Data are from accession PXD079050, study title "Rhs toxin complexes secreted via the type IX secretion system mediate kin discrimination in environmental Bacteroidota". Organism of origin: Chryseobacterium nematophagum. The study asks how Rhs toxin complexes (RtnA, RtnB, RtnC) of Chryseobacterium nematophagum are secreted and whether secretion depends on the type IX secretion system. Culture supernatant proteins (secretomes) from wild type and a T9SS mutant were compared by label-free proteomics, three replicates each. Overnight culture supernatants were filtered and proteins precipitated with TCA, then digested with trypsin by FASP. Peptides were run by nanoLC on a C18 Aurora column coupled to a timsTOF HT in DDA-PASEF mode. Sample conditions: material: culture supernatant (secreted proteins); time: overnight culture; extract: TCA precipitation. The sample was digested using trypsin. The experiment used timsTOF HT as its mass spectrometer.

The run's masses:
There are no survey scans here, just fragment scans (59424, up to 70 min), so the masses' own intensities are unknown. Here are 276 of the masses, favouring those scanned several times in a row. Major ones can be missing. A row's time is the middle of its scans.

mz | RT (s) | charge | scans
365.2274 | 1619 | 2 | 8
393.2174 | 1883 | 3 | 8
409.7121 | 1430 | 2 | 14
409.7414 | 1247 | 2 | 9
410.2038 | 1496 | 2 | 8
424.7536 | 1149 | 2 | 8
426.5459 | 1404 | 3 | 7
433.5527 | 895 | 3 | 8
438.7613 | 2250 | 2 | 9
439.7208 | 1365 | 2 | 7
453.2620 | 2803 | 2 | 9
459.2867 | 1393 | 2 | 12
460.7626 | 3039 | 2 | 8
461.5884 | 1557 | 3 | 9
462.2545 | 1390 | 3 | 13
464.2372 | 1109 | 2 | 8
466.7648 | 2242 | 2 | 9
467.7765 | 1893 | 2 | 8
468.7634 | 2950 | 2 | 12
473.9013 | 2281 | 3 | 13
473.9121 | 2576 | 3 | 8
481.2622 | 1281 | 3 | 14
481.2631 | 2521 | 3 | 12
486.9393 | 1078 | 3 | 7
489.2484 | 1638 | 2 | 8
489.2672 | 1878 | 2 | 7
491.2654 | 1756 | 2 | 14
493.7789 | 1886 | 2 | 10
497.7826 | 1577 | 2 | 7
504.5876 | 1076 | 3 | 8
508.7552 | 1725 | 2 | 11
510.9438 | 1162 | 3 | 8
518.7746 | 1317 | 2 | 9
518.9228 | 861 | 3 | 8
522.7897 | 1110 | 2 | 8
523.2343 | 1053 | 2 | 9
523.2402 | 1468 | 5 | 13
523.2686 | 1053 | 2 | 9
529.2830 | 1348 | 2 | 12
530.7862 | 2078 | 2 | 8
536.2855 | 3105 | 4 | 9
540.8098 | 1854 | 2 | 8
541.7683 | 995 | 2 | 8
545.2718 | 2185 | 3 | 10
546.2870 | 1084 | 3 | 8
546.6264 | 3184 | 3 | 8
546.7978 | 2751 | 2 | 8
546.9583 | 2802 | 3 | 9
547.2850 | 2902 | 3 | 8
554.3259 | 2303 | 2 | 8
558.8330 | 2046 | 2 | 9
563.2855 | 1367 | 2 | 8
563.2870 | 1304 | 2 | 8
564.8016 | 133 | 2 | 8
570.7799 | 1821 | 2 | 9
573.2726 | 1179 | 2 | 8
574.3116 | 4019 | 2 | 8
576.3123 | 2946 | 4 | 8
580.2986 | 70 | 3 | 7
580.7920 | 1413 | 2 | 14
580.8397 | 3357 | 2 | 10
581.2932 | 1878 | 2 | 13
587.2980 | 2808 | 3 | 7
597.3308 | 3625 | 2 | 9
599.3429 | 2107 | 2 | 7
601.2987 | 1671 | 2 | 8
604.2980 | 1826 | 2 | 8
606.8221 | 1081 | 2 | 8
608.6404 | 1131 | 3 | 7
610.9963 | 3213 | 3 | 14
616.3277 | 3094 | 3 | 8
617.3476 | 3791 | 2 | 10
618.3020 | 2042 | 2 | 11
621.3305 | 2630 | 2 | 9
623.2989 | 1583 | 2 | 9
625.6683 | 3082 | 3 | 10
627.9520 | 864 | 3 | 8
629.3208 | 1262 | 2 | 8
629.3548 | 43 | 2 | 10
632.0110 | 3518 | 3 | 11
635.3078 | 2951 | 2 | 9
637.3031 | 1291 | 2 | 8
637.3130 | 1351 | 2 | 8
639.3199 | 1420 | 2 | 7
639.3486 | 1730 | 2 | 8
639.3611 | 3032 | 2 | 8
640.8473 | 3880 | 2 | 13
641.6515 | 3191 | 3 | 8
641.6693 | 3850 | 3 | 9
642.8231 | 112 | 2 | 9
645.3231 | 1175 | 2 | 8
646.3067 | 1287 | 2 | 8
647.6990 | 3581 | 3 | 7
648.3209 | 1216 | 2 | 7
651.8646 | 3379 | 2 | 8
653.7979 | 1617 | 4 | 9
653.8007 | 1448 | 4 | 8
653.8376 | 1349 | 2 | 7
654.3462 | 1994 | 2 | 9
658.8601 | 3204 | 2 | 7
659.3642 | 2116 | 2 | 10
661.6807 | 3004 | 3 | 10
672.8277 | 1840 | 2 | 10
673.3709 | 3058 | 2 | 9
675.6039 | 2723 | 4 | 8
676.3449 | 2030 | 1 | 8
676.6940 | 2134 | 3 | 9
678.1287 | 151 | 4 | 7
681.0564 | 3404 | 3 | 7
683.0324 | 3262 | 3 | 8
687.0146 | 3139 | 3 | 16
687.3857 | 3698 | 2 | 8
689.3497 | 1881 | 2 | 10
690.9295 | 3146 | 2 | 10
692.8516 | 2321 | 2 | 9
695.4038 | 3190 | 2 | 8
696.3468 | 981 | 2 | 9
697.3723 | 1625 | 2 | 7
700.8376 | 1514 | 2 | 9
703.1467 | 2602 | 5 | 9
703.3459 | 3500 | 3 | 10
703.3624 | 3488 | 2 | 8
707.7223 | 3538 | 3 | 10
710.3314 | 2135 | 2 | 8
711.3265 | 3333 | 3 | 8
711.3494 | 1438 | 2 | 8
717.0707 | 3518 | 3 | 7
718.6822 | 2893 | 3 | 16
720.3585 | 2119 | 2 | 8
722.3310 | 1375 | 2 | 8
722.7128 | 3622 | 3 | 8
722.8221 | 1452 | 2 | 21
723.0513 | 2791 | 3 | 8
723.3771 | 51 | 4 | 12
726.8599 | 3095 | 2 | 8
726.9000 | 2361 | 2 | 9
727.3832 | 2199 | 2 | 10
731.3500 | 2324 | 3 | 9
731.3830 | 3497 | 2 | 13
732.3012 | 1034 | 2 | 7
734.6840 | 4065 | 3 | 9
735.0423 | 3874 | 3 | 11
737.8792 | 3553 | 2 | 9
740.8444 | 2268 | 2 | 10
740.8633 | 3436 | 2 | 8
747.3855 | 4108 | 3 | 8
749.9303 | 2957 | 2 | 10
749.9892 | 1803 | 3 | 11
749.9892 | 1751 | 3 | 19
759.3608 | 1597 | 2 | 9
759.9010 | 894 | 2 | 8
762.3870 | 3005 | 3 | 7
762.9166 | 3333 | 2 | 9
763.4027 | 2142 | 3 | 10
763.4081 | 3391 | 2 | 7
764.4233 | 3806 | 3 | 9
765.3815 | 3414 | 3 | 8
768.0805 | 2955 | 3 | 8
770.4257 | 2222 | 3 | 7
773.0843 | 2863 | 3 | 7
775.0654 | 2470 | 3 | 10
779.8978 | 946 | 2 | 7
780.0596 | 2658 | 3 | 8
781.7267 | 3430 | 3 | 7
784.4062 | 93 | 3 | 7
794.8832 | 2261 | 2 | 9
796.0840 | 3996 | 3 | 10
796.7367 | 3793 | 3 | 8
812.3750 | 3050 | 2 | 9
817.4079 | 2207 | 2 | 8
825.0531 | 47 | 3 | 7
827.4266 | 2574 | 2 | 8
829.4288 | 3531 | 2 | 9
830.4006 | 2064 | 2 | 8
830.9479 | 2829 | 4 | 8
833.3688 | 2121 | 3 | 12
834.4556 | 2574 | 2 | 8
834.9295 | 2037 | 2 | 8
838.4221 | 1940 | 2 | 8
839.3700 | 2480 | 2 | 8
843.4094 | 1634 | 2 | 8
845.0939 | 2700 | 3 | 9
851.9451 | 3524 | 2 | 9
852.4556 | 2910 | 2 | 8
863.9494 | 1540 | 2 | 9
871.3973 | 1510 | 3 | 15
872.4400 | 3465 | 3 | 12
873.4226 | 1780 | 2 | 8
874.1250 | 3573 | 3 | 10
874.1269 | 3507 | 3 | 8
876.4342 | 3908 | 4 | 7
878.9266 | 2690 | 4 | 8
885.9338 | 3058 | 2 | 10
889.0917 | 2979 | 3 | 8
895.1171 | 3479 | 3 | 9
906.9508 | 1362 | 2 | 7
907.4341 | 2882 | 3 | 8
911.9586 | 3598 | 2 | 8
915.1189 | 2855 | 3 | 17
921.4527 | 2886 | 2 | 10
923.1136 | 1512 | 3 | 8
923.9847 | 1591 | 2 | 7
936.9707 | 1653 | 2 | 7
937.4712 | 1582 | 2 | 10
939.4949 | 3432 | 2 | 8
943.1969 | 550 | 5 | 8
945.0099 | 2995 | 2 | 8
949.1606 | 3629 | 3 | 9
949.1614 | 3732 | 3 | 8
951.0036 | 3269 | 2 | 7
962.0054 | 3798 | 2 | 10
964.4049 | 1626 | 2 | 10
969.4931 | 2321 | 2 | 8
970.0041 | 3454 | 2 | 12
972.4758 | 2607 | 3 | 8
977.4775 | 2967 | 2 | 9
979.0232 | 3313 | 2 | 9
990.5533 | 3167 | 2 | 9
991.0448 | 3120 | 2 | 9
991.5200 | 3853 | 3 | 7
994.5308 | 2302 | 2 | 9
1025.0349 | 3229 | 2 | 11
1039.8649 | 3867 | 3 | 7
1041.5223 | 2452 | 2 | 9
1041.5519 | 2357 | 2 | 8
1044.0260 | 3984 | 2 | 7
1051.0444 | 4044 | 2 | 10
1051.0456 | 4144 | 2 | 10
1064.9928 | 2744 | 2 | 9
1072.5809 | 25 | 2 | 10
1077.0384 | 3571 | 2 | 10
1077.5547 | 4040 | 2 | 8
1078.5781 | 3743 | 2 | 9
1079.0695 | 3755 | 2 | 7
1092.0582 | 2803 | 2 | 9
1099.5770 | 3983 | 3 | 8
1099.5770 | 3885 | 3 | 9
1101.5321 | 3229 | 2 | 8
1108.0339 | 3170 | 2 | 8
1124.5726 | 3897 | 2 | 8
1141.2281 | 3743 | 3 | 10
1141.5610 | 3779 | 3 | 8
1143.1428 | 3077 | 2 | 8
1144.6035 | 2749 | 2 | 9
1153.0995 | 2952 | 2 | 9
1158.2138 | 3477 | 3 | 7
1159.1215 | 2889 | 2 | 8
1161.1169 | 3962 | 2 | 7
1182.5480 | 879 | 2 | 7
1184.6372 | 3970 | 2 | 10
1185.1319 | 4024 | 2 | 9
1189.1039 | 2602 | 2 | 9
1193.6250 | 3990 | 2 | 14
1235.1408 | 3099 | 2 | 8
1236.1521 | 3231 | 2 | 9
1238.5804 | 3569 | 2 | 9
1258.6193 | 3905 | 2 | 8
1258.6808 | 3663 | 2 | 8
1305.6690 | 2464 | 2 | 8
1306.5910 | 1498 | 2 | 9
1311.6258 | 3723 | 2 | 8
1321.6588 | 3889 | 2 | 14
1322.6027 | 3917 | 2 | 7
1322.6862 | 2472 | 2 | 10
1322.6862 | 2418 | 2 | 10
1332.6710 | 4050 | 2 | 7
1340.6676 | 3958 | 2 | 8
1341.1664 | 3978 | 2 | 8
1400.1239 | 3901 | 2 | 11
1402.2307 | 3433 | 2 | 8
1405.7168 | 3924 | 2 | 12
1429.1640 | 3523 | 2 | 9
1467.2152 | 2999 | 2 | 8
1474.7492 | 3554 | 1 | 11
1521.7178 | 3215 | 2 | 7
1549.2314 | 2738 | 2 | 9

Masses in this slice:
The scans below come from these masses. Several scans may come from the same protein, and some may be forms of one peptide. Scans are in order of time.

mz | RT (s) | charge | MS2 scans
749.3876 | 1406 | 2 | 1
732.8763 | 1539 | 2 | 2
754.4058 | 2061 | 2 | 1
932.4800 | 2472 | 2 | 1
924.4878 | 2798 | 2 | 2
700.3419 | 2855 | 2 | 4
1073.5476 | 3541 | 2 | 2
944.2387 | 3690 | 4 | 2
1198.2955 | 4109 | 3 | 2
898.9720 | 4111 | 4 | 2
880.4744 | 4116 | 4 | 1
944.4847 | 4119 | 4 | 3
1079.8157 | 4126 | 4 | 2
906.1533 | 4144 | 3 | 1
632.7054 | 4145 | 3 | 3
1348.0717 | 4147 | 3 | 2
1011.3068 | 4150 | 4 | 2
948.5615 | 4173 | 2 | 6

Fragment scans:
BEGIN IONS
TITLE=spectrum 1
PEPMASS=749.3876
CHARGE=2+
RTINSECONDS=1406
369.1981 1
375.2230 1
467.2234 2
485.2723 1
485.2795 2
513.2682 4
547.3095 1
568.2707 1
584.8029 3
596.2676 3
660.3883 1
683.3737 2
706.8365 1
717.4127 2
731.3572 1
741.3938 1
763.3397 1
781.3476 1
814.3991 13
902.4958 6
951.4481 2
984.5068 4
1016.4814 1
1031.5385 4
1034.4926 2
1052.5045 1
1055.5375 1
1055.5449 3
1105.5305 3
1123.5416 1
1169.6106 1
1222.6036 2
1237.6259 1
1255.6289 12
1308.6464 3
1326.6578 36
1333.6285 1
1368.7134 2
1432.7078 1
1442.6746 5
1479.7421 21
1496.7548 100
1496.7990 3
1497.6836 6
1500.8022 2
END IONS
Candidate: EISHEGQGLTAVEK 99%
From: Bifunctional aconitate hydratase 2/2-methylisocitrate dehydratase (D1632_00965, A0A3M7LES2)
Assigned peaks:
375.2230 → y3
467.2234 → b4
547.3095 → y5
568.2707 → a5
584.8029 → y11^2
596.2676 → b5
660.3883 → y6
717.4127 → y7
763.3397 → b7-H2O
781.3476 → b7
902.4958 → y9
951.4481 → b9
1031.5385 → y10
1034.4926 → b10-H2O
1052.5045 → b10
1105.5305 → b11-H2O
1123.5416 → b11
1222.6036 → b12
1237.6259 → y12-H2O
1255.6289 → y12
1333.6285 → b13-H2O
1368.7134 → y13

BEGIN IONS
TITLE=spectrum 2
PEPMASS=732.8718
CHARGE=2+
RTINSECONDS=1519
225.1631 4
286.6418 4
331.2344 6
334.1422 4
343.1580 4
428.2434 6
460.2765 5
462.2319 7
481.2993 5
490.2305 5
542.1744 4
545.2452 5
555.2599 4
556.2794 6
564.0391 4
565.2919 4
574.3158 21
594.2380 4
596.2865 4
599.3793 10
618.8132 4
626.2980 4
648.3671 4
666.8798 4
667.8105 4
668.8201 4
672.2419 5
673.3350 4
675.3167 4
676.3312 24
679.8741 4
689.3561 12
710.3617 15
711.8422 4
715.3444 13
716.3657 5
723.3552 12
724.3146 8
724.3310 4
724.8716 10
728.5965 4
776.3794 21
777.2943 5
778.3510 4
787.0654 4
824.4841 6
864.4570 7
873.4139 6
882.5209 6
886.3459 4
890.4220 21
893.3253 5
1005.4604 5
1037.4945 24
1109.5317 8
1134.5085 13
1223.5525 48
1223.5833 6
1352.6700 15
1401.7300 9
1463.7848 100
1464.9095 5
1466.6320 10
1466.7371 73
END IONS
Candidate: LKDAFNSDNEIAK 99%
From: Bifunctional aconitate hydratase 2/2-methylisocitrate dehydratase (D1632_00965, A0A3M7LES2)
Assigned peaks:
225.1631 → b2-NH3
331.2344 → y3
334.1422 → int. DAF
428.2434 → b4
460.2765 → y4
462.2319 → int. KDAF
574.3158 → y5
667.8105 → y12-NH3^2
676.3312 → y12^2
689.3561 → b6
776.3794 → b7
873.4139 → b8-H2O
890.4220 → y8
1005.4604 → b9
1037.4945 → y9
1134.5085 → b10
1223.5525 → y11

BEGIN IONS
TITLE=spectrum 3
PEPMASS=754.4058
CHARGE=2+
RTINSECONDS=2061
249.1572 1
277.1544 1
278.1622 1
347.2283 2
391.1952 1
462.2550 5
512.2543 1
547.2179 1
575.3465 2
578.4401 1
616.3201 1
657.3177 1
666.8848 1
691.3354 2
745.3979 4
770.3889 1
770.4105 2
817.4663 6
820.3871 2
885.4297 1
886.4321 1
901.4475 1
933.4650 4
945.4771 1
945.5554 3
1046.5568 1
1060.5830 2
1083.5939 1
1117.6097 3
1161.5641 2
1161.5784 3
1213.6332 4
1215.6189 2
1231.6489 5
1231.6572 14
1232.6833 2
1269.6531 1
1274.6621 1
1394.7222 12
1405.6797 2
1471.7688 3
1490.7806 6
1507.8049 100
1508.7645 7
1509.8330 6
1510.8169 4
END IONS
Candidate: LYNGDKELIDLSK 99%
From: Bifunctional aconitate hydratase 2/2-methylisocitrate dehydratase (D1632_00965, A0A3M7LES2)
Assigned peaks:
249.1572 → a2
277.1544 → b2
347.2283 → y3
391.1952 → b3
462.2550 → y4
575.3465 → y5
616.3201 → y11^2
691.3354 → b6
745.3979 → precursor-H2O^2
817.4663 → y7
820.3871 → b7
933.4650 → b8
945.5554 → y8
1046.5568 → b9
1060.5830 → y9
1117.6097 → y10
1161.5784 → b10
1213.6332 → y11-H2O
1231.6489 → y11
1274.6621 → b11
1394.7222 → y12
1507.8049 → precursor

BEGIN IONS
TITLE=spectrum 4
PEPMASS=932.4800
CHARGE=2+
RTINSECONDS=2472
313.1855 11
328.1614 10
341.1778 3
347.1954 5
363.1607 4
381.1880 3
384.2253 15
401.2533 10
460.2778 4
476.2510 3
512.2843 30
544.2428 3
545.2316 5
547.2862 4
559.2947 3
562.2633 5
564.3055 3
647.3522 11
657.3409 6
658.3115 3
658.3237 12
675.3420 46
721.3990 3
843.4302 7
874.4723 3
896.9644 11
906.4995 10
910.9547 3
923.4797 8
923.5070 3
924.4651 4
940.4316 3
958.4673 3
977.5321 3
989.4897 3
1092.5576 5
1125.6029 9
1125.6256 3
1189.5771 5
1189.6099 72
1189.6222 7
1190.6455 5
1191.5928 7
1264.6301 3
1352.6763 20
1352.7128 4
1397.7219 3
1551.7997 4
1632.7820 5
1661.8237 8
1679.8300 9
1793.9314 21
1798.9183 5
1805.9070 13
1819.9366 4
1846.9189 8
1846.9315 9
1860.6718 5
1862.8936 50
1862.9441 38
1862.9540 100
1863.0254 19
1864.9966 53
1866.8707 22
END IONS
Candidate: ALQAQYPDASVM[Oxidation]LIAEK 99%
From: Bifunctional aconitate hydratase 2/2-methylisocitrate dehydratase (D1632_00965, A0A3M7LES2)
Assigned peaks:
313.1855 → b3
328.1614 → int. QAQ
347.1954 → y3
384.2253 → b4
460.2778 → y4
512.2843 → b5
647.3522 → a6
657.3409 → b6-H2O
658.3237 → b6-NH3
675.3420 → b6
896.9644 → y16^2
906.4995 → y8
923.4797 → precursor-H2O^2
958.4673 → b9
977.5321 → y9
1092.5576 → y10
1125.6256 → y11-CH4SO
1189.6099 → y11
1352.6763 → y12
1551.7997 → y14
1661.8237 → y15-H2O
1679.8300 → y15

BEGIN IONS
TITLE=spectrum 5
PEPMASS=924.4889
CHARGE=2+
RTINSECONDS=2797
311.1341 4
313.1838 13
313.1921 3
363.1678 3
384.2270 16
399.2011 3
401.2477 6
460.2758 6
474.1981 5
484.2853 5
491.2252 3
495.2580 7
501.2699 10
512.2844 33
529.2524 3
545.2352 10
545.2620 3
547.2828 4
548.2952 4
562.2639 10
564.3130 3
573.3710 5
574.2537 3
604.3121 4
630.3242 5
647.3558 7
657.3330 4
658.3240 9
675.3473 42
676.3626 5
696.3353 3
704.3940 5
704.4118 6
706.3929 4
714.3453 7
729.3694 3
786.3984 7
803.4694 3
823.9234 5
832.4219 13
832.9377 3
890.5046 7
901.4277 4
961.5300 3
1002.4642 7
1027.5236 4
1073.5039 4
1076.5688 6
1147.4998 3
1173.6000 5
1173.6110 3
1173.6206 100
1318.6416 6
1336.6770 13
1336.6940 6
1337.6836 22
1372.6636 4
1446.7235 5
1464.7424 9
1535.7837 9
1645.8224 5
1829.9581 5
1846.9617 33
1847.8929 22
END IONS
Against scan 4, this peptide measures about 15.98 Da lighter. Recurring here: that scan's b3, b4, b5, b6 and y4. Moved by the same mass: scan 4's y8 to 890.5046, y9 to 961.5300, y10 to 1076.5688, y11 to 1173.6206, y12 to 1336.6770.
Candidate: ALQAQYPDASVMLIAEK 99%
From: Bifunctional aconitate hydratase 2/2-methylisocitrate dehydratase (D1632_00965, A0A3M7LES2)
Assigned peaks:
313.1838 → b3
363.1678 → int. AQY
384.2270 → b4
460.2758 → y4
484.2853 → a5
491.2252 → int. QAQY
495.2580 → b5-NH3
512.2844 → b5
647.3558 → a6
657.3330 → b6-H2O
658.3240 → b6-NH3
675.3473 → b6
704.3940 → y6
803.4694 → y7
832.4219 → y15^2
890.5046 → y8
961.5300 → y9
1076.5688 → y10
1173.6206 → y11
1336.6770 → y12
1446.7235 → y13-H2O
1464.7424 → y13
1535.7837 → y14
1645.8224 → y15-H2O

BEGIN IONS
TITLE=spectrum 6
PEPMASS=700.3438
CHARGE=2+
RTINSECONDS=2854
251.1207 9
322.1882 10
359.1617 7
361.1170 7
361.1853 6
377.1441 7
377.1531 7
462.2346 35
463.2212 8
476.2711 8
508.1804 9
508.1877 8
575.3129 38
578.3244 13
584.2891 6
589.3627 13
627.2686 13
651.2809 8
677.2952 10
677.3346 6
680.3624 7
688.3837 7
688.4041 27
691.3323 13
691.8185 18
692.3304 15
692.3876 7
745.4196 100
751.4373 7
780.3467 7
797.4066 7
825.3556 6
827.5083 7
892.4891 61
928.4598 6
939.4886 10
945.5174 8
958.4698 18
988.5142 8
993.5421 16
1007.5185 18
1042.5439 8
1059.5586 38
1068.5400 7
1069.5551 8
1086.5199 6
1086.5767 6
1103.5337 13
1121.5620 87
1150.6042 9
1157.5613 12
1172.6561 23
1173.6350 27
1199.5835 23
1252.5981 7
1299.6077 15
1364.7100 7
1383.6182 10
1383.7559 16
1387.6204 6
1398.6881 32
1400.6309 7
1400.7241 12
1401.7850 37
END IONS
Candidate: FMNDFGLITARD 99%
From: Bifunctional aconitate hydratase 2/2-methylisocitrate dehydratase (D1632_00965, A0A3M7LES2)
Assigned peaks:
251.1207 → a2
361.1170 → int. MND
361.1853 → y3
377.1441 → int. NDF
462.2346 → y4
508.1877 → b4
575.3129 → y5
688.4041 → y6
691.3323 → precursor-H2O^2
691.8185 → precursor-NH3^2
745.4196 → y7
825.3556 → b7
892.4891 → y8
1007.5185 → y9
1103.5337 → y10-H2O
1121.5620 → y10
1252.5981 → y11

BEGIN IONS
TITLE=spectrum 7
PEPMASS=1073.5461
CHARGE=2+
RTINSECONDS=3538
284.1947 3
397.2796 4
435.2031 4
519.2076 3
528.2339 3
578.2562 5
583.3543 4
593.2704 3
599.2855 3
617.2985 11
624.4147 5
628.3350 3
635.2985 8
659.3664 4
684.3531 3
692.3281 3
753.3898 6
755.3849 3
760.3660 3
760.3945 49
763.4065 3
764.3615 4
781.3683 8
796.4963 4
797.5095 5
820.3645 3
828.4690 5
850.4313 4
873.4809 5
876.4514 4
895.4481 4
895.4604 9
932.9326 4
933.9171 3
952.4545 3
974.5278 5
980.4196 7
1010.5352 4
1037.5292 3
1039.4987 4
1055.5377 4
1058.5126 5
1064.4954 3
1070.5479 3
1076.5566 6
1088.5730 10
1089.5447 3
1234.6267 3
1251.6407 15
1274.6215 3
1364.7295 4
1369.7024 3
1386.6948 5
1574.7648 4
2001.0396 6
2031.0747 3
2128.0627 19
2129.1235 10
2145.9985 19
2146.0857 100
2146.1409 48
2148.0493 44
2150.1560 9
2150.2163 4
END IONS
Candidate: ADSLTFFIYNTLPGTTSAAR 90%
From: Bifunctional aconitate hydratase 2/2-methylisocitrate dehydratase (D1632_00965, A0A3M7LES2)
Assigned peaks:
617.2985 → b6-H2O
635.2985 → b6
760.3945 → y8
764.3615 → b7-H2O
873.4809 → y9
895.4604 → b8
974.5278 → y10
1058.5126 → b9
1070.5479 → y11-H2O
1088.5730 → y11
1234.6267 → y12-NH3
1251.6407 → y12
1364.7295 → y13
1386.6948 → b12
2146.0857 → precursor

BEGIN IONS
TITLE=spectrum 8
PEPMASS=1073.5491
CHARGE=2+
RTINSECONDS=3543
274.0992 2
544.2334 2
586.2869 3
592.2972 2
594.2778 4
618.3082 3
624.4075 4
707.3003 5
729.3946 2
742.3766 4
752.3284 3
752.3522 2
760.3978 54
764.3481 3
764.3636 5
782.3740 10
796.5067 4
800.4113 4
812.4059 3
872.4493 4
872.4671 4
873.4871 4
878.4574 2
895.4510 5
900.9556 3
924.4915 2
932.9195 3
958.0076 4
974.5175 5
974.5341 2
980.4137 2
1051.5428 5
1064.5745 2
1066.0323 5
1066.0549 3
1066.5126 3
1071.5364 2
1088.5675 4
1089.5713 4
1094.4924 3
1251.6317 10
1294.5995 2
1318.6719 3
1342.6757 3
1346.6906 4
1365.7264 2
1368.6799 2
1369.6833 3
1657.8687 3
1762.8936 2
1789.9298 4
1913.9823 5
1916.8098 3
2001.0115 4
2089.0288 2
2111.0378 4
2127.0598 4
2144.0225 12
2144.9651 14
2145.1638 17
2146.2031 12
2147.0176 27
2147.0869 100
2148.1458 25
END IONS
The same precursor as scan 7 and at about the same time. The peaks in common include scan 7's b8, y8, y9, y10, y11 and y12.
Candidate: ADSLTFFIYNTLPGTTSAAR 90%
From: Bifunctional aconitate hydratase 2/2-methylisocitrate dehydratase (D1632_00965, A0A3M7LES2)
Assigned peaks:
274.0992 → b3
742.3766 → y8-H2O
760.3978 → y8
764.3636 → b7-H2O
782.3740 → b7
873.4871 → y9
895.4510 → b8
974.5341 → y10
1071.5364 → y11-NH3
1088.5675 → y11
1089.5713 → y11 iso1
1251.6317 → y12
1346.6906 → y13-H2O
1368.6799 → b12-H2O
1369.6833 → b12-NH3

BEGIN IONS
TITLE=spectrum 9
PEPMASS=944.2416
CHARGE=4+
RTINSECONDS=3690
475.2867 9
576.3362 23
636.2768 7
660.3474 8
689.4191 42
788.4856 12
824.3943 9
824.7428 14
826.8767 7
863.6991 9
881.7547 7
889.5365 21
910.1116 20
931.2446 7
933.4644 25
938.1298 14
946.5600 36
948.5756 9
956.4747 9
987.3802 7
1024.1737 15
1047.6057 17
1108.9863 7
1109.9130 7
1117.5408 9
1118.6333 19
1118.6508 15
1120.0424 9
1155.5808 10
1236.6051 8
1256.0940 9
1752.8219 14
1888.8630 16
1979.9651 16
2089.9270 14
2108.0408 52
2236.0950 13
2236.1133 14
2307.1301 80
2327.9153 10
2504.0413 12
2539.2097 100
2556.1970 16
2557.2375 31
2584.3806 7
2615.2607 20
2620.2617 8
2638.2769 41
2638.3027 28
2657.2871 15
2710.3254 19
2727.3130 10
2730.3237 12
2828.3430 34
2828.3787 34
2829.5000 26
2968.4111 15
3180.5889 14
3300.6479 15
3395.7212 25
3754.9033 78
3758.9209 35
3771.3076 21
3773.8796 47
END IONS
Candidate: KVDENGNPIRNENGDVILEEAYSVATGTVLTINTK 90%
From: Bifunctional aconitate hydratase 2/2-methylisocitrate dehydratase (D1632_00965, A0A3M7LES2)
Assigned peaks:
475.2867 → y4
576.3362 → y5
689.4191 → y6
788.4856 → y7
826.8767 → b15^2
889.5365 → y8
946.5600 → y9
1047.6057 → y10
1118.6333 → y11
2236.0950 → b20
2307.1301 → b21
2539.2097 → b23-H2O
2557.2375 → b23
2638.2769 → b24-H2O
2710.3254 → b25-NH3
2727.3130 → b25
2828.3787 → b26
2968.4111 → b28-H2O
3180.5889 → b30-H2O
3395.7212 → b32-NH3

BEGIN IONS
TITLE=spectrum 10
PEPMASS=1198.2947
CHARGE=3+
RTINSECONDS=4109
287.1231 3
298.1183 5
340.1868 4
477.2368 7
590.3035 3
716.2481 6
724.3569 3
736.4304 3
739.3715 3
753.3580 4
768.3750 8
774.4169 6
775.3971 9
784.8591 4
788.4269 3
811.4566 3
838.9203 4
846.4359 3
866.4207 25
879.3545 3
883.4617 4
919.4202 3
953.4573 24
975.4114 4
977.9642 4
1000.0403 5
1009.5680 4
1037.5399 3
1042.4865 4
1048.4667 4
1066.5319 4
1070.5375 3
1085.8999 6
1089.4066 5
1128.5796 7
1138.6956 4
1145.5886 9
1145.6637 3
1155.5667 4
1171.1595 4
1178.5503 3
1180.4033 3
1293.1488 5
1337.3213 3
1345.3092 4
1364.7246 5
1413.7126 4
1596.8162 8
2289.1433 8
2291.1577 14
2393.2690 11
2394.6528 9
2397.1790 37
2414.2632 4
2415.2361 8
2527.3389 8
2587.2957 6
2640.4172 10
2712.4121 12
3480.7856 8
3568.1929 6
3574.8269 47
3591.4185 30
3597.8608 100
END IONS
Candidate: LPEVAEEIKVVTFIAGEGDISTDLLSPGNQAHSR 60%
From: Bifunctional aconitate hydratase 2/2-methylisocitrate dehydratase (D1632_00965, A0A3M7LES2), if the peptide is right
Assigned peaks:
340.1868 → b3
477.2368 → y9^2
590.3035 → y11^2
768.3750 → b7
811.4566 → b15-H2O^2
866.4207 → y8
953.4573 → y9
1009.5680 → b9
1066.5319 → y10
2397.1790 → b23-NH3
2414.2632 → b23
2527.3389 → b24
2640.4172 → b25
2712.4121 → y26

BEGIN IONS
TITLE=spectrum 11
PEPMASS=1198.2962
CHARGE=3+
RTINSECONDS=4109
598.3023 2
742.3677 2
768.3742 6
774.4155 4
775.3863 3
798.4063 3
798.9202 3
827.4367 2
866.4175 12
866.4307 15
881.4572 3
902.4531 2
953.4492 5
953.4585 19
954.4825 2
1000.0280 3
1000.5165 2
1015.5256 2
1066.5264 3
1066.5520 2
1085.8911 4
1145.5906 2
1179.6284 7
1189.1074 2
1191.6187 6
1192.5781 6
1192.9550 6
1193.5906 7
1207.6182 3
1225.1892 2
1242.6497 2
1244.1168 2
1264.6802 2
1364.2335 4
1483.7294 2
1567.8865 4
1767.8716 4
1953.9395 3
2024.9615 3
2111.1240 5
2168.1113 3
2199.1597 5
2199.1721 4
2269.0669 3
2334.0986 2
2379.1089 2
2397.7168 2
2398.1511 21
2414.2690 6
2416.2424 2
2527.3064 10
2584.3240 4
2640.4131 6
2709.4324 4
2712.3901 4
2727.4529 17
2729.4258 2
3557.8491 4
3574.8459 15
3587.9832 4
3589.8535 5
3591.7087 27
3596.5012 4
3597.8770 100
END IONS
Candidate: LPEVAEEIKVVTFIAGEGDISTDLLSPGNQAHSR 90%
From: Bifunctional aconitate hydratase 2/2-methylisocitrate dehydratase (D1632_00965, A0A3M7LES2)
Assigned peaks:
598.3023 → y5
768.3742 → b7
798.4063 → y15^2
866.4175 → y8
881.4572 → b8
953.4585 → y9
1066.5264 → y10
1179.6284 → y11
1193.5906 → y23^2
1207.6182 → b23^2
1364.2335 → b26^2
1767.8716 → y17
1953.9395 → y19
2024.9615 → y20
2111.1240 → b20
2414.2690 → b23
2527.3064 → b24
2584.3240 → y25
2640.4131 → b25
2709.4324 → b26-H2O
2712.3901 → y26
2727.4529 → b26

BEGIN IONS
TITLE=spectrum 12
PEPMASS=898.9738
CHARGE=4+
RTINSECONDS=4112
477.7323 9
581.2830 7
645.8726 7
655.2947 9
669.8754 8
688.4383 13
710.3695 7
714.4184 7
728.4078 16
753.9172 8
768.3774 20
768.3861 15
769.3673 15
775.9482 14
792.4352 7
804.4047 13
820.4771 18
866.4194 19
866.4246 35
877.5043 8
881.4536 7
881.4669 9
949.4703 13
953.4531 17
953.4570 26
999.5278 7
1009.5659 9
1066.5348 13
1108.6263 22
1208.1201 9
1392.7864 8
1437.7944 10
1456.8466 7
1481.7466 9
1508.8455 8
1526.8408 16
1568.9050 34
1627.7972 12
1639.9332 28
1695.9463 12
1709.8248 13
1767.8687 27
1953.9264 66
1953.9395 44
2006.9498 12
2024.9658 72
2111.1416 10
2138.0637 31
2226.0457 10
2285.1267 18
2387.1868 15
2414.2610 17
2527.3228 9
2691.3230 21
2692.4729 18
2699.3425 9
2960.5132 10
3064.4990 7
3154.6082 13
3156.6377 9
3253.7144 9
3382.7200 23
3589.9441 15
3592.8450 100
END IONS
Same neutral mass as scan 11, in a different charge state and at about the same time. Shared peaks include scan 11's b23, b24, y8, y9, y10, y17, y19 and y20.
Candidate: LPEVAEEIKVVTFIAGEGDISTDLLSPGNQAHSR 99%
From: Bifunctional aconitate hydratase 2/2-methylisocitrate dehydratase (D1632_00965, A0A3M7LES2)
Assigned peaks:
581.2830 → y5-NH3
645.8726 → b12-H2O^2
655.2947 → int. PEVAEE
728.4078 → b13^2
768.3774 → b7
769.3673 → y7
775.9482 → b14-H2O^2
820.4771 → b15^2
866.4246 → y8
881.4669 → b8
953.4531 → y9
999.5278 → b19^2
1009.5659 → b9
1066.5348 → y10
1108.6263 → b10
1437.7944 → b13-H2O
1568.9050 → b14
1639.9332 → b15
1767.8687 → y17
1953.9264 → y19
2006.9498 → y20-H2O
2024.9658 → y20
2111.1416 → b20
2138.0637 → y21
2285.1267 → y22
2414.2610 → b23
2527.3228 → b24
3154.6082 → y30
3253.7144 → y31
3382.7200 → y32
3592.8450 → precursor

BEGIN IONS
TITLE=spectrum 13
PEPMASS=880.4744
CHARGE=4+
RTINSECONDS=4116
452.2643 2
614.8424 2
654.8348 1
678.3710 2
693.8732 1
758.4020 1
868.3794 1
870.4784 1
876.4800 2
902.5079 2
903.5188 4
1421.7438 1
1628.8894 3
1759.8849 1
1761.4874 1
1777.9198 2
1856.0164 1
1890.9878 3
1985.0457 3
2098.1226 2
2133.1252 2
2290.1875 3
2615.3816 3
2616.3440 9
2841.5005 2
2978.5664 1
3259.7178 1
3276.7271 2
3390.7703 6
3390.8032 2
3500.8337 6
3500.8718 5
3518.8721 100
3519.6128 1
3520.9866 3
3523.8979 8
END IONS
Candidate: KNQGLHPKPIDSAELLNEIIAQIKDTANEYR 99%
From: Bifunctional aconitate hydratase 2/2-methylisocitrate dehydratase (D1632_00965, A0A3M7LES2)
Assigned peaks:
452.2643 → b8^2
614.8424 → b11^2
654.8348 → y11^2
678.3710 → b6
693.8732 → b13^2
758.4020 → b14^2
868.3794 → y7
903.5188 → b8
1421.7438 → y12
1628.8894 → b15
1759.8849 → y15-H2O
1777.9198 → y15
1856.0164 → b17
1890.9878 → y16
1985.0457 → b18
2098.1226 → b19
2133.1252 → y18
2616.3440 → y23
2841.5005 → y25
2978.5664 → y26
3259.7178 → y29-NH3
3276.7271 → y29
3390.7703 → y30
3518.8721 → precursor

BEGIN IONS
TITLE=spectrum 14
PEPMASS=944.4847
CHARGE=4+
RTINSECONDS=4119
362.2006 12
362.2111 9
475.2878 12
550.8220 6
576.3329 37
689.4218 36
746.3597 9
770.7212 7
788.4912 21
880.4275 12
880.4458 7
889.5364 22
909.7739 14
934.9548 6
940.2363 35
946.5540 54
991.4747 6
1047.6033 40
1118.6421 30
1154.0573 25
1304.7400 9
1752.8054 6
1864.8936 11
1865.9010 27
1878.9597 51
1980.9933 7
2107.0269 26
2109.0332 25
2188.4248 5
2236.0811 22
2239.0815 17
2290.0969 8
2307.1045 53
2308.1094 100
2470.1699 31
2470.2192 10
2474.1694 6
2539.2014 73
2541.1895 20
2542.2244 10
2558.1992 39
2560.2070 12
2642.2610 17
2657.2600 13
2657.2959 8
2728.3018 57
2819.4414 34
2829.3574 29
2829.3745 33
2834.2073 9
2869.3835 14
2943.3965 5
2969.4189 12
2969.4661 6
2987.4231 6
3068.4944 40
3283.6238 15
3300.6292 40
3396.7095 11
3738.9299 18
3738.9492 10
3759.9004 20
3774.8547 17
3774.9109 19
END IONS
Candidate: KVDENGNPIRNEN[Deamidated]GDVILEEAYSVATGTVLTINTK 30%; KVDEN[Deamidated]GNPIRNENGDVILEEAYSVATGTVLTINTK 25%; KVDENGNPIRNENGDVILEEAYSVATGTVLTINTK isolated at M+1 10%; KVDENGNPIR[Deamidated]NENGDVILEEAYSVATGTVLTINTK 5%
From: Bifunctional aconitate hydratase 2/2-methylisocitrate dehydratase (D1632_00965, A0A3M7LES2), if the peptide is right
Assigned peaks for the first candidate:
362.2006 → y3
475.2878 → y4
550.8220 → y11-H2O^2
576.3329 → y5
689.4218 → y6
746.3597 → b20^3
788.4912 → y7
889.5364 → y8
946.5540 → y9
1047.6033 → y10
1118.6421 → y11
1304.7400 → y13
1752.8054 → b16
1865.9010 → b17
2290.0969 → b21-H2O
2308.1094 → b21
2541.1895 → b23-NH3
2558.1992 → b23
2657.2600 → b24
2728.3018 → b25
2829.3574 → b26
2969.4189 → b28-H2O
2987.4231 → b28
3068.4944 → b29-H2O
3283.6238 → b31-NH3
3300.6292 → b31
3396.7095 → b32-NH3
3774.9109 → precursor

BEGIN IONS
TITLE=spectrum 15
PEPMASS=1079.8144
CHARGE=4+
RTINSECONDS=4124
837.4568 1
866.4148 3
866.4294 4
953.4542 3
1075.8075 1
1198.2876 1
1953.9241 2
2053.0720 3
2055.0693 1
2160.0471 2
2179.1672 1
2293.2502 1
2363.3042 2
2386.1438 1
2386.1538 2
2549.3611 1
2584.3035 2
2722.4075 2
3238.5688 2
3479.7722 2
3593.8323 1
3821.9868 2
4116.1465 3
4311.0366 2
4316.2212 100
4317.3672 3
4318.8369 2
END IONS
Against scan 11, this peptide measures about 723.36 Da heavier. Shared peaks include that scan's y8, y9, y19 and y25.
Candidate: AEFFTKLPEVAEEIKVVTFIAGEGDISTDLLSPGNQAHSR 90%
From: Bifunctional aconitate hydratase 2/2-methylisocitrate dehydratase (D1632_00965, A0A3M7LES2)
Assigned peaks:
837.4568 → b7
866.4294 → y8
953.4542 → y9
1198.2876 → y34^3
1953.9241 → y19
2179.1672 → b19
2363.3042 → b21
2386.1538 → y23
2549.3611 → b23
2584.3035 → y25
3479.7722 → y33
3821.9868 → y36
4116.1465 → y38
4316.2212 → precursor

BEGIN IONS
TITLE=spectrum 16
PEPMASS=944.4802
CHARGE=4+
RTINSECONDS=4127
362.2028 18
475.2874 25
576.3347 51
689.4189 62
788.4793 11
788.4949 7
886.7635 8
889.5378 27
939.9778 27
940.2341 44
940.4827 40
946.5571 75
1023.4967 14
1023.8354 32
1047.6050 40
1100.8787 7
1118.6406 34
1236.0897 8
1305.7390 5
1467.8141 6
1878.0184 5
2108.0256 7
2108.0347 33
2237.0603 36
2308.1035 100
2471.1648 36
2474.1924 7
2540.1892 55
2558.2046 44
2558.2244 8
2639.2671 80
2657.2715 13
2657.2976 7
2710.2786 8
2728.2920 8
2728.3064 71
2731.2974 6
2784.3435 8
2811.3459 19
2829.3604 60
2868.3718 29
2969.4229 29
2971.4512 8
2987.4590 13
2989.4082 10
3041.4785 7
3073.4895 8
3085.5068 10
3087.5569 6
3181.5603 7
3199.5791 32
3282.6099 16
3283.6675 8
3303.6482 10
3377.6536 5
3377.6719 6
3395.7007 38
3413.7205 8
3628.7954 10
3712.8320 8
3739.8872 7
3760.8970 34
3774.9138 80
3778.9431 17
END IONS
Candidate: KVDENGNPIRNEN[Deamidated]GDVILEEAYSVATGTVLTINTK 40%; KVDEN[Deamidated]GNPIRNENGDVILEEAYSVATGTVLTINTK 35%; KVDENGNPIRN[Deamidated]ENGDVILEEAYSVATGTVLTINTK 5%; KVDENGN[Deamidated]PIRNENGDVILEEAYSVATGTVLTINTK 5%
The fragments leave the site open.
From: Bifunctional aconitate hydratase 2/2-methylisocitrate dehydratase (D1632_00965, A0A3M7LES2)
Assigned peaks for the first candidate:
362.2028 → y3
475.2874 → y4
576.3347 → y5
689.4189 → y6
788.4949 → y7
889.5378 → y8
939.9778 → precursor-H2O^4
940.2341 → precursor-H2O^4 iso1
940.4827 → precursor-H2O^4 iso2
946.5571 → y9
1047.6050 → y10
1100.8787 → b31^3
1118.6406 → y11
1236.0897 → b22^2
1467.8141 → y14
2108.0256 → b19
2237.0603 → b20
2308.1035 → b21
2471.1648 → b22
2540.1892 → b23-H2O
2558.2046 → b23
2639.2671 → b24-H2O
2657.2715 → b24
2710.2786 → b25-H2O
2728.3064 → b25
2811.3459 → b26-H2O
2829.3604 → b26
2868.3718 → b27-H2O
2969.4229 → b28-H2O
3181.5603 → b30-H2O
3199.5791 → b30
3282.6099 → b31-H2O
3303.6482 → y31
3395.7007 → b32-H2O
3413.7205 → b32
3628.7954 → b34
3774.9138 → precursor

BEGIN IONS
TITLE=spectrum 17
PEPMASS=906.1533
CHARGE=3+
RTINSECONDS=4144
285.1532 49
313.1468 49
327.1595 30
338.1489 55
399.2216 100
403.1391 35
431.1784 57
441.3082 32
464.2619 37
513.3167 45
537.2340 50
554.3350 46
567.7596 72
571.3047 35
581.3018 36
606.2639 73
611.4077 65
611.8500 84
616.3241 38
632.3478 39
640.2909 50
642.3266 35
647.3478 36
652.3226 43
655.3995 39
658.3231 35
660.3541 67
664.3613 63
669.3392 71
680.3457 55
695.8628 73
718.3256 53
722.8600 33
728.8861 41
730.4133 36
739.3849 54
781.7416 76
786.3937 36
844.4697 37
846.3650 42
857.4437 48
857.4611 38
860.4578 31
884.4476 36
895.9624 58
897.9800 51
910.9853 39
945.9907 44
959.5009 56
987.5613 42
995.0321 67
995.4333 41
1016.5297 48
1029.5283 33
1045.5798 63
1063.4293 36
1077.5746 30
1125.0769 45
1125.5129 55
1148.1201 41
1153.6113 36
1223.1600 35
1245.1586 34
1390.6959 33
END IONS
Candidate: EIILGDSVVAEISPAFAFELLSHMK 90%
From: Bifunctional aconitate hydratase 2/2-methylisocitrate dehydratase (D1632_00965, A0A3M7LES2)
Assigned peaks:
647.3478 → y11^2
695.8628 → y12^2
739.3849 → y13^2
857.4611 → y7
860.4578 → y15^2
895.9624 → y16^2
995.0321 → y18^2
1029.5283 → y19-H2O^2
1390.6959 → y12

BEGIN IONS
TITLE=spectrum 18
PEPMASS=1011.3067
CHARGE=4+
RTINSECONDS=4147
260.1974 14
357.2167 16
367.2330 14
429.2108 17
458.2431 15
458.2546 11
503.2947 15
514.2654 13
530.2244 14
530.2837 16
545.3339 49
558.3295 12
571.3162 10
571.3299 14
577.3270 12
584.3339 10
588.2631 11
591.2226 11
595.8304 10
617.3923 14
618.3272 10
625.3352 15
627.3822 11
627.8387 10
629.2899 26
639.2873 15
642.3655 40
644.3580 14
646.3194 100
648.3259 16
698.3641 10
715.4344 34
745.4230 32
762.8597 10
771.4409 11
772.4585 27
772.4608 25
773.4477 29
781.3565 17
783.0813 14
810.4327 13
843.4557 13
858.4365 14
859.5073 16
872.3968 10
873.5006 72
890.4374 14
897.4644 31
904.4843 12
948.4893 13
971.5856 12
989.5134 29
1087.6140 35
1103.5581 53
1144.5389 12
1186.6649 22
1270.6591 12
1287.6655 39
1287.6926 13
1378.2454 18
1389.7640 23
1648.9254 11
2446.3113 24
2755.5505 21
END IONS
Candidate: QASPYVPFVNIAPIVGGTN[Deamidated]GISPIFLTTVDVTGGIGIDLK 60%; QASPYVPFVNIAPIVGGTNGISPIFLTTVDVTGGIGIDLK isolated at M+1 15%
A deamidated peptide is hard to tell from a heavier isotope of the unmodified one.
From: Bifunctional aconitate hydratase 2/2-methylisocitrate dehydratase (D1632_00965, A0A3M7LES2), if the peptide is right
Assigned peaks for the first candidate:
260.1974 → y2
357.2167 → y3-H2O
367.2330 → int. PIVG
458.2431 → int. PFVN
530.2244 → b5-NH3
545.3339 → y5
618.3272 → a6
629.2899 → b6-NH3
642.3655 → int. PFVNIA
644.3580 → y13^2
646.3194 → b6
715.4344 → y7
772.4585 → y8
873.5006 → y9
890.4374 → b8
989.5134 → b9
1087.6140 → y11
1103.5581 → b10
1186.6649 → y12
1270.6591 → b12-NH3
1287.6655 → b12
1287.6926 → y13
1378.2454 → y28^2
1648.9254 → y16
2446.3113 → y25
2755.5505 → y28

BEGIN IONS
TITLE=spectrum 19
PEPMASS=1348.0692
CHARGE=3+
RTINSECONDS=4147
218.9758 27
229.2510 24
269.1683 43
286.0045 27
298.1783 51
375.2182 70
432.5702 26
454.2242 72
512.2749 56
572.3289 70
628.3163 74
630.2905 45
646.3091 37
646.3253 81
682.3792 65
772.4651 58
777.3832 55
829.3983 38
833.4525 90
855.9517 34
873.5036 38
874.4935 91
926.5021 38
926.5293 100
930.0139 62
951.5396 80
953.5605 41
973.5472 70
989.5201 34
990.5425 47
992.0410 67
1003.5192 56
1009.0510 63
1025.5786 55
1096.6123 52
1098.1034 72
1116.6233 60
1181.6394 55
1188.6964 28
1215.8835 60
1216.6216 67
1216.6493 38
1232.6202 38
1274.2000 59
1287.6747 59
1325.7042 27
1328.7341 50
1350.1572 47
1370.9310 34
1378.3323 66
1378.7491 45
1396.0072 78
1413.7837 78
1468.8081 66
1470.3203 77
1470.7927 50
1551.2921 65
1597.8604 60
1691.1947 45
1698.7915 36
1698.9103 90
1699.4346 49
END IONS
Candidate: QASPYVPFVNIAPIVGGTN[Deamidated]GISPIFLTTVDVTGGIGIDLK 25%
From: Bifunctional aconitate hydratase 2/2-methylisocitrate dehydratase (D1632_00965, A0A3M7LES2), if the peptide is right
Assigned peaks:
298.1783 → int. ISP
375.2182 → y3
628.3163 → b6-H2O
646.3253 → b6
772.4651 → y8
873.5036 → y9
930.0139 → y18^2
973.5472 → y19^2
989.5201 → b9
1216.6493 → b11
1287.6747 → b12
1413.7837 → y29^2
1470.3203 → y30^2
1698.9103 → y34^2

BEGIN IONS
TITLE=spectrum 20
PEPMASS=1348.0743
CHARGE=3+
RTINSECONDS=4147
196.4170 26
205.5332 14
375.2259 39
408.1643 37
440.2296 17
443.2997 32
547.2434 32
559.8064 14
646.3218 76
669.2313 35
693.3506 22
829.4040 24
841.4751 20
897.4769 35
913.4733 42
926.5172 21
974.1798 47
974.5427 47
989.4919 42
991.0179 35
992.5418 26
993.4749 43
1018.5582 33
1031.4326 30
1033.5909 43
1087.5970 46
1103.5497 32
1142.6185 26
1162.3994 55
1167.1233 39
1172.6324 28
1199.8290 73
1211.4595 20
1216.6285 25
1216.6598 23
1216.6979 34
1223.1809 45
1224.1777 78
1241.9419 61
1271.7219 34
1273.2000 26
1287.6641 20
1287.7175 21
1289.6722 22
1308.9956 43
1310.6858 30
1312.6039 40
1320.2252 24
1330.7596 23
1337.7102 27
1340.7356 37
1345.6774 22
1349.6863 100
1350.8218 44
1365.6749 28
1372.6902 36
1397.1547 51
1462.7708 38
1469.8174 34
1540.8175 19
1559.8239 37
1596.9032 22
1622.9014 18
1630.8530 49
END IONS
Candidate: QASPYVPFVNIAPIVGGTNGISPIFLTTVDVTGGIGIDLK isolated at M+1 20%; QASPYVPFVNIAPIVGGTN[Deamidated]GISPIFLTTVDVTGGIGIDLK 10%; AQSPYVPFVNIAPIVGGTNGISPIFLTTVDVTGGIGIDLK isolated at M+1 10%
From: Bifunctional aconitate hydratase 2/2-methylisocitrate dehydratase (D1632_00965, A0A3M7LES2), if the peptide is right
Assigned peaks for the first candidate:
375.2259 → y3
547.2434 → b5
646.3218 → b6
989.4919 → b9
1087.5970 → y11
1103.5497 → b10
1216.6285 → b11
1223.1809 → y25^2
1287.6641 → b12
1287.7175 → y13
1320.2252 → y27-H2O^2
1469.8174 → y30^2
1596.9032 → b15

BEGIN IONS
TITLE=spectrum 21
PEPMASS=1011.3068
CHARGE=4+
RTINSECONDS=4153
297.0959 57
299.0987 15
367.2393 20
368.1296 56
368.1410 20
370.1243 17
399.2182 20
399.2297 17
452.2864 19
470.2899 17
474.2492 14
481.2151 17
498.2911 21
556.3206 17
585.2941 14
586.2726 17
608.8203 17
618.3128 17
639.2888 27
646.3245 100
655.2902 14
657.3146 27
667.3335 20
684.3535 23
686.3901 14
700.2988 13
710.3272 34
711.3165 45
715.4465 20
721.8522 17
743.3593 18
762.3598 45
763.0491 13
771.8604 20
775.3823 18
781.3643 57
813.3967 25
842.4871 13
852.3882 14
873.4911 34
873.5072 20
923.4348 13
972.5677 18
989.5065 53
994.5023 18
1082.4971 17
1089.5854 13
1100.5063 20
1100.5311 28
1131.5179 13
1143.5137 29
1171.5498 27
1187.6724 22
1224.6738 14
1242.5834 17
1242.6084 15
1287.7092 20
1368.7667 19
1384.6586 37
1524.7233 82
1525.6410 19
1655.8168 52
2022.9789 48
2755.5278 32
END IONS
Candidate: QASPYVPFVNIAPIVGGTN[Deamidated]GISPIFLTTVDVTGGIGIDLK 20%; QASPYVPFVNIAPIVGGTNGISPIFLTTVDVTGGIGIDLK isolated at M+1 15%
A deamidated peptide is hard to tell from a heavier isotope of the unmodified one.
From: Bifunctional aconitate hydratase 2/2-methylisocitrate dehydratase (D1632_00965, A0A3M7LES2), if the peptide is right
Assigned peaks for the first candidate:
470.2899 → y4-H2O
646.3245 → b6
715.4465 → y7
743.3593 → b7
873.5072 → y9
972.5677 → y10
989.5065 → b9
1287.7092 → y13
2755.5278 → y28

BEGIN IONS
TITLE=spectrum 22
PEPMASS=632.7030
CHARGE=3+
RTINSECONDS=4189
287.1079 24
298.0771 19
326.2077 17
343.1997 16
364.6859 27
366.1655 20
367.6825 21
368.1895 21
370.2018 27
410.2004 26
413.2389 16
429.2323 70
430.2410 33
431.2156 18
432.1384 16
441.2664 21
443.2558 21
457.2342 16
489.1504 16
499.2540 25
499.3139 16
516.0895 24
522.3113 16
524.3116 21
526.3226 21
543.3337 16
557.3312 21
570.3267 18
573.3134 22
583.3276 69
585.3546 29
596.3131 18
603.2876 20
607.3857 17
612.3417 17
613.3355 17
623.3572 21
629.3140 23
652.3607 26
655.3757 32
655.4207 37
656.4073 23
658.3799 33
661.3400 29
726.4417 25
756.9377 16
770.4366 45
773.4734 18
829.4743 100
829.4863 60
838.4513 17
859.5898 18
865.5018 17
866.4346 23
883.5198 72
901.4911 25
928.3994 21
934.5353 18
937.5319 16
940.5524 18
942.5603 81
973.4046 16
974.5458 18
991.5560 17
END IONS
Candidate: SIEVLLDLALGNDIVIAK 90%
From: Bifunctional aconitate hydratase 2/2-methylisocitrate dehydratase (D1632_00965, A0A3M7LES2)
Assigned peaks:
413.2389 → int. LDLA
429.2323 → b4
441.2664 → int. VLLD
524.3116 → b5-H2O
612.3417 → y12-H2O^2
770.4366 → b7
829.4743 → y8
865.5018 → b8-H2O
883.5198 → b8
942.5603 → y9

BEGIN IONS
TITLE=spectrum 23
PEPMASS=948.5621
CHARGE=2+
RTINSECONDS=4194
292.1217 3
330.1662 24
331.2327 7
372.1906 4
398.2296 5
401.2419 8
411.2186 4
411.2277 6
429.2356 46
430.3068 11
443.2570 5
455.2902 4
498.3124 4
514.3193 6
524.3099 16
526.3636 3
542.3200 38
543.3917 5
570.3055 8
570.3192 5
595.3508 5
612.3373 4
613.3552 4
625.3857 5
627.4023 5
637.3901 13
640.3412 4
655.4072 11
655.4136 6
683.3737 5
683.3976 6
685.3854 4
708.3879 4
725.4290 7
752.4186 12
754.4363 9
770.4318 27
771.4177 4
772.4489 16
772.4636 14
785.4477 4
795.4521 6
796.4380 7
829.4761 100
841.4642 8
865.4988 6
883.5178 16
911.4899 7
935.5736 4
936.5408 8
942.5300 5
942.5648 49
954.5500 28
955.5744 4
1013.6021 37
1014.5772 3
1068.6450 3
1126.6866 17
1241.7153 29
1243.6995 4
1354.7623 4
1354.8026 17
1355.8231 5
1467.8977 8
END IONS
The same neutral mass as scan 22, in a different charge state and at about the same time. Recurring here: that scan's b4, b7, b8, y8 and y9.
Candidate: SIEVLLDLALGNDIVIAK 99%
From: Bifunctional aconitate hydratase 2/2-methylisocitrate dehydratase (D1632_00965, A0A3M7LES2)
Assigned peaks:
330.1662 → b3
331.2327 → y3
401.2419 → a4
411.2277 → b4-H2O
429.2356 → b4
430.3068 → y4
455.2902 → int. IEVL
524.3099 → b5-H2O
526.3636 → y5-NH3
542.3200 → b5
543.3917 → y5
637.3901 → b6-H2O
655.4072 → b6
725.4290 → y14-H2O^2
752.4186 → b7-H2O
754.4363 → y7-H2O
770.4318 → b7
772.4636 → y7
829.4761 → y8
865.4988 → b8-H2O
883.5178 → b8
936.5408 → b9-H2O
942.5648 → y9
954.5500 → b9
1013.6021 → y10
1126.6866 → y11
1241.7153 → y12
1354.8026 → y13
1467.8977 → y14

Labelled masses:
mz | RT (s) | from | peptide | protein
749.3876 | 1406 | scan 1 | EISHEGQGLTAVEK | Bifunctional aconitate hydratase 2/2-methylisocitrate dehydratase (A0A3M7LES2)
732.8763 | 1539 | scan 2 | LKDAFNSDNEIAK | Bifunctional aconitate hydratase 2/2-methylisocitrate dehydratase (A0A3M7LES2)
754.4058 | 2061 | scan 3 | LYNGDKELIDLSK | Bifunctional aconitate hydratase 2/2-methylisocitrate dehydratase (A0A3M7LES2)
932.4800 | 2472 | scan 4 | ALQAQYPDASVM[Oxidation]LIAEK | Bifunctional aconitate hydratase 2/2-methylisocitrate dehydratase (A0A3M7LES2)
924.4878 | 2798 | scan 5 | ALQAQYPDASVMLIAEK | Bifunctional aconitate hydratase 2/2-methylisocitrate dehydratase (A0A3M7LES2)
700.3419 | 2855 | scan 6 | FMNDFGLITARD | Bifunctional aconitate hydratase 2/2-methylisocitrate dehydratase (A0A3M7LES2)
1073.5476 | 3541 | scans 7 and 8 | ADSLTFFIYNTLPGTTSAAR | Bifunctional aconitate hydratase 2/2-methylisocitrate dehydratase (A0A3M7LES2)
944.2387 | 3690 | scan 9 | KVDENGNPIRNENGDVILEEAYSVATGTVLTINTK | Bifunctional aconitate hydratase 2/2-methylisocitrate dehydratase (A0A3M7LES2)
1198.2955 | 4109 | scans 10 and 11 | LPEVAEEIKVVTFIAGEGDISTDLLSPGNQAHSR | Bifunctional aconitate hydratase 2/2-methylisocitrate dehydratase (A0A3M7LES2)
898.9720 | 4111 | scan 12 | LPEVAEEIKVVTFIAGEGDISTDLLSPGNQAHSR | Bifunctional aconitate hydratase 2/2-methylisocitrate dehydratase (A0A3M7LES2)
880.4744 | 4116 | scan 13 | KNQGLHPKPIDSAELLNEIIAQIKDTANEYR | Bifunctional aconitate hydratase 2/2-methylisocitrate dehydratase (A0A3M7LES2)
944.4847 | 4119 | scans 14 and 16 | KVDENGNPIRNEN[Deamidated]GDVILEEAYSVATGTVLTINTK (site uncertain) | Bifunctional aconitate hydratase 2/2-methylisocitrate dehydratase (A0A3M7LES2)
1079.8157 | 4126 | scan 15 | AEFFTKLPEVAEEIKVVTFIAGEGDISTDLLSPGNQAHSR | Bifunctional aconitate hydratase 2/2-methylisocitrate dehydratase (A0A3M7LES2)
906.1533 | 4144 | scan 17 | EIILGDSVVAEISPAFAFELLSHMK | Bifunctional aconitate hydratase 2/2-methylisocitrate dehydratase (A0A3M7LES2)
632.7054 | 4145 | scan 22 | SIEVLLDLALGNDIVIAK | Bifunctional aconitate hydratase 2/2-methylisocitrate dehydratase (A0A3M7LES2)
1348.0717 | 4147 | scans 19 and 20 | QASPYVPFVNIAPIVGGTN[Deamidated]GISPIFLTTVDVTGGIGIDLK (only a guess) | Bifunctional aconitate hydratase 2/2-methylisocitrate dehydratase (A0A3M7LES2), if the peptide is right
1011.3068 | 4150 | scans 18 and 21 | QASPYVPFVNIAPIVGGTN[Deamidated]GISPIFLTTVDVTGGIGIDLK (uncertain) | Bifunctional aconitate hydratase 2/2-methylisocitrate dehydratase (A0A3M7LES2), if the peptide is right
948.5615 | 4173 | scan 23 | SIEVLLDLALGNDIVIAK | Bifunctional aconitate hydratase 2/2-methylisocitrate dehydratase (A0A3M7LES2)

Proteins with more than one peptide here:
- Scans 1, 2, 3, 4, 5, 6, 7, 8, 9, 11, 12, 13, 15, 16, 17, 22 and 23: 12 peptides of Bifunctional aconitate hydratase 2/2-methylisocitrate dehydratase (D1632_00965, A0A3M7LES2). These scans cover residues 15-65, 73-97, 101-118, 138-150, 159-198, 219-235, 302-336, 340-352, 397-410 and 492-503 of its 925 residues. Scans 10, 14, 18, 19, 20 and 21 may belong here too.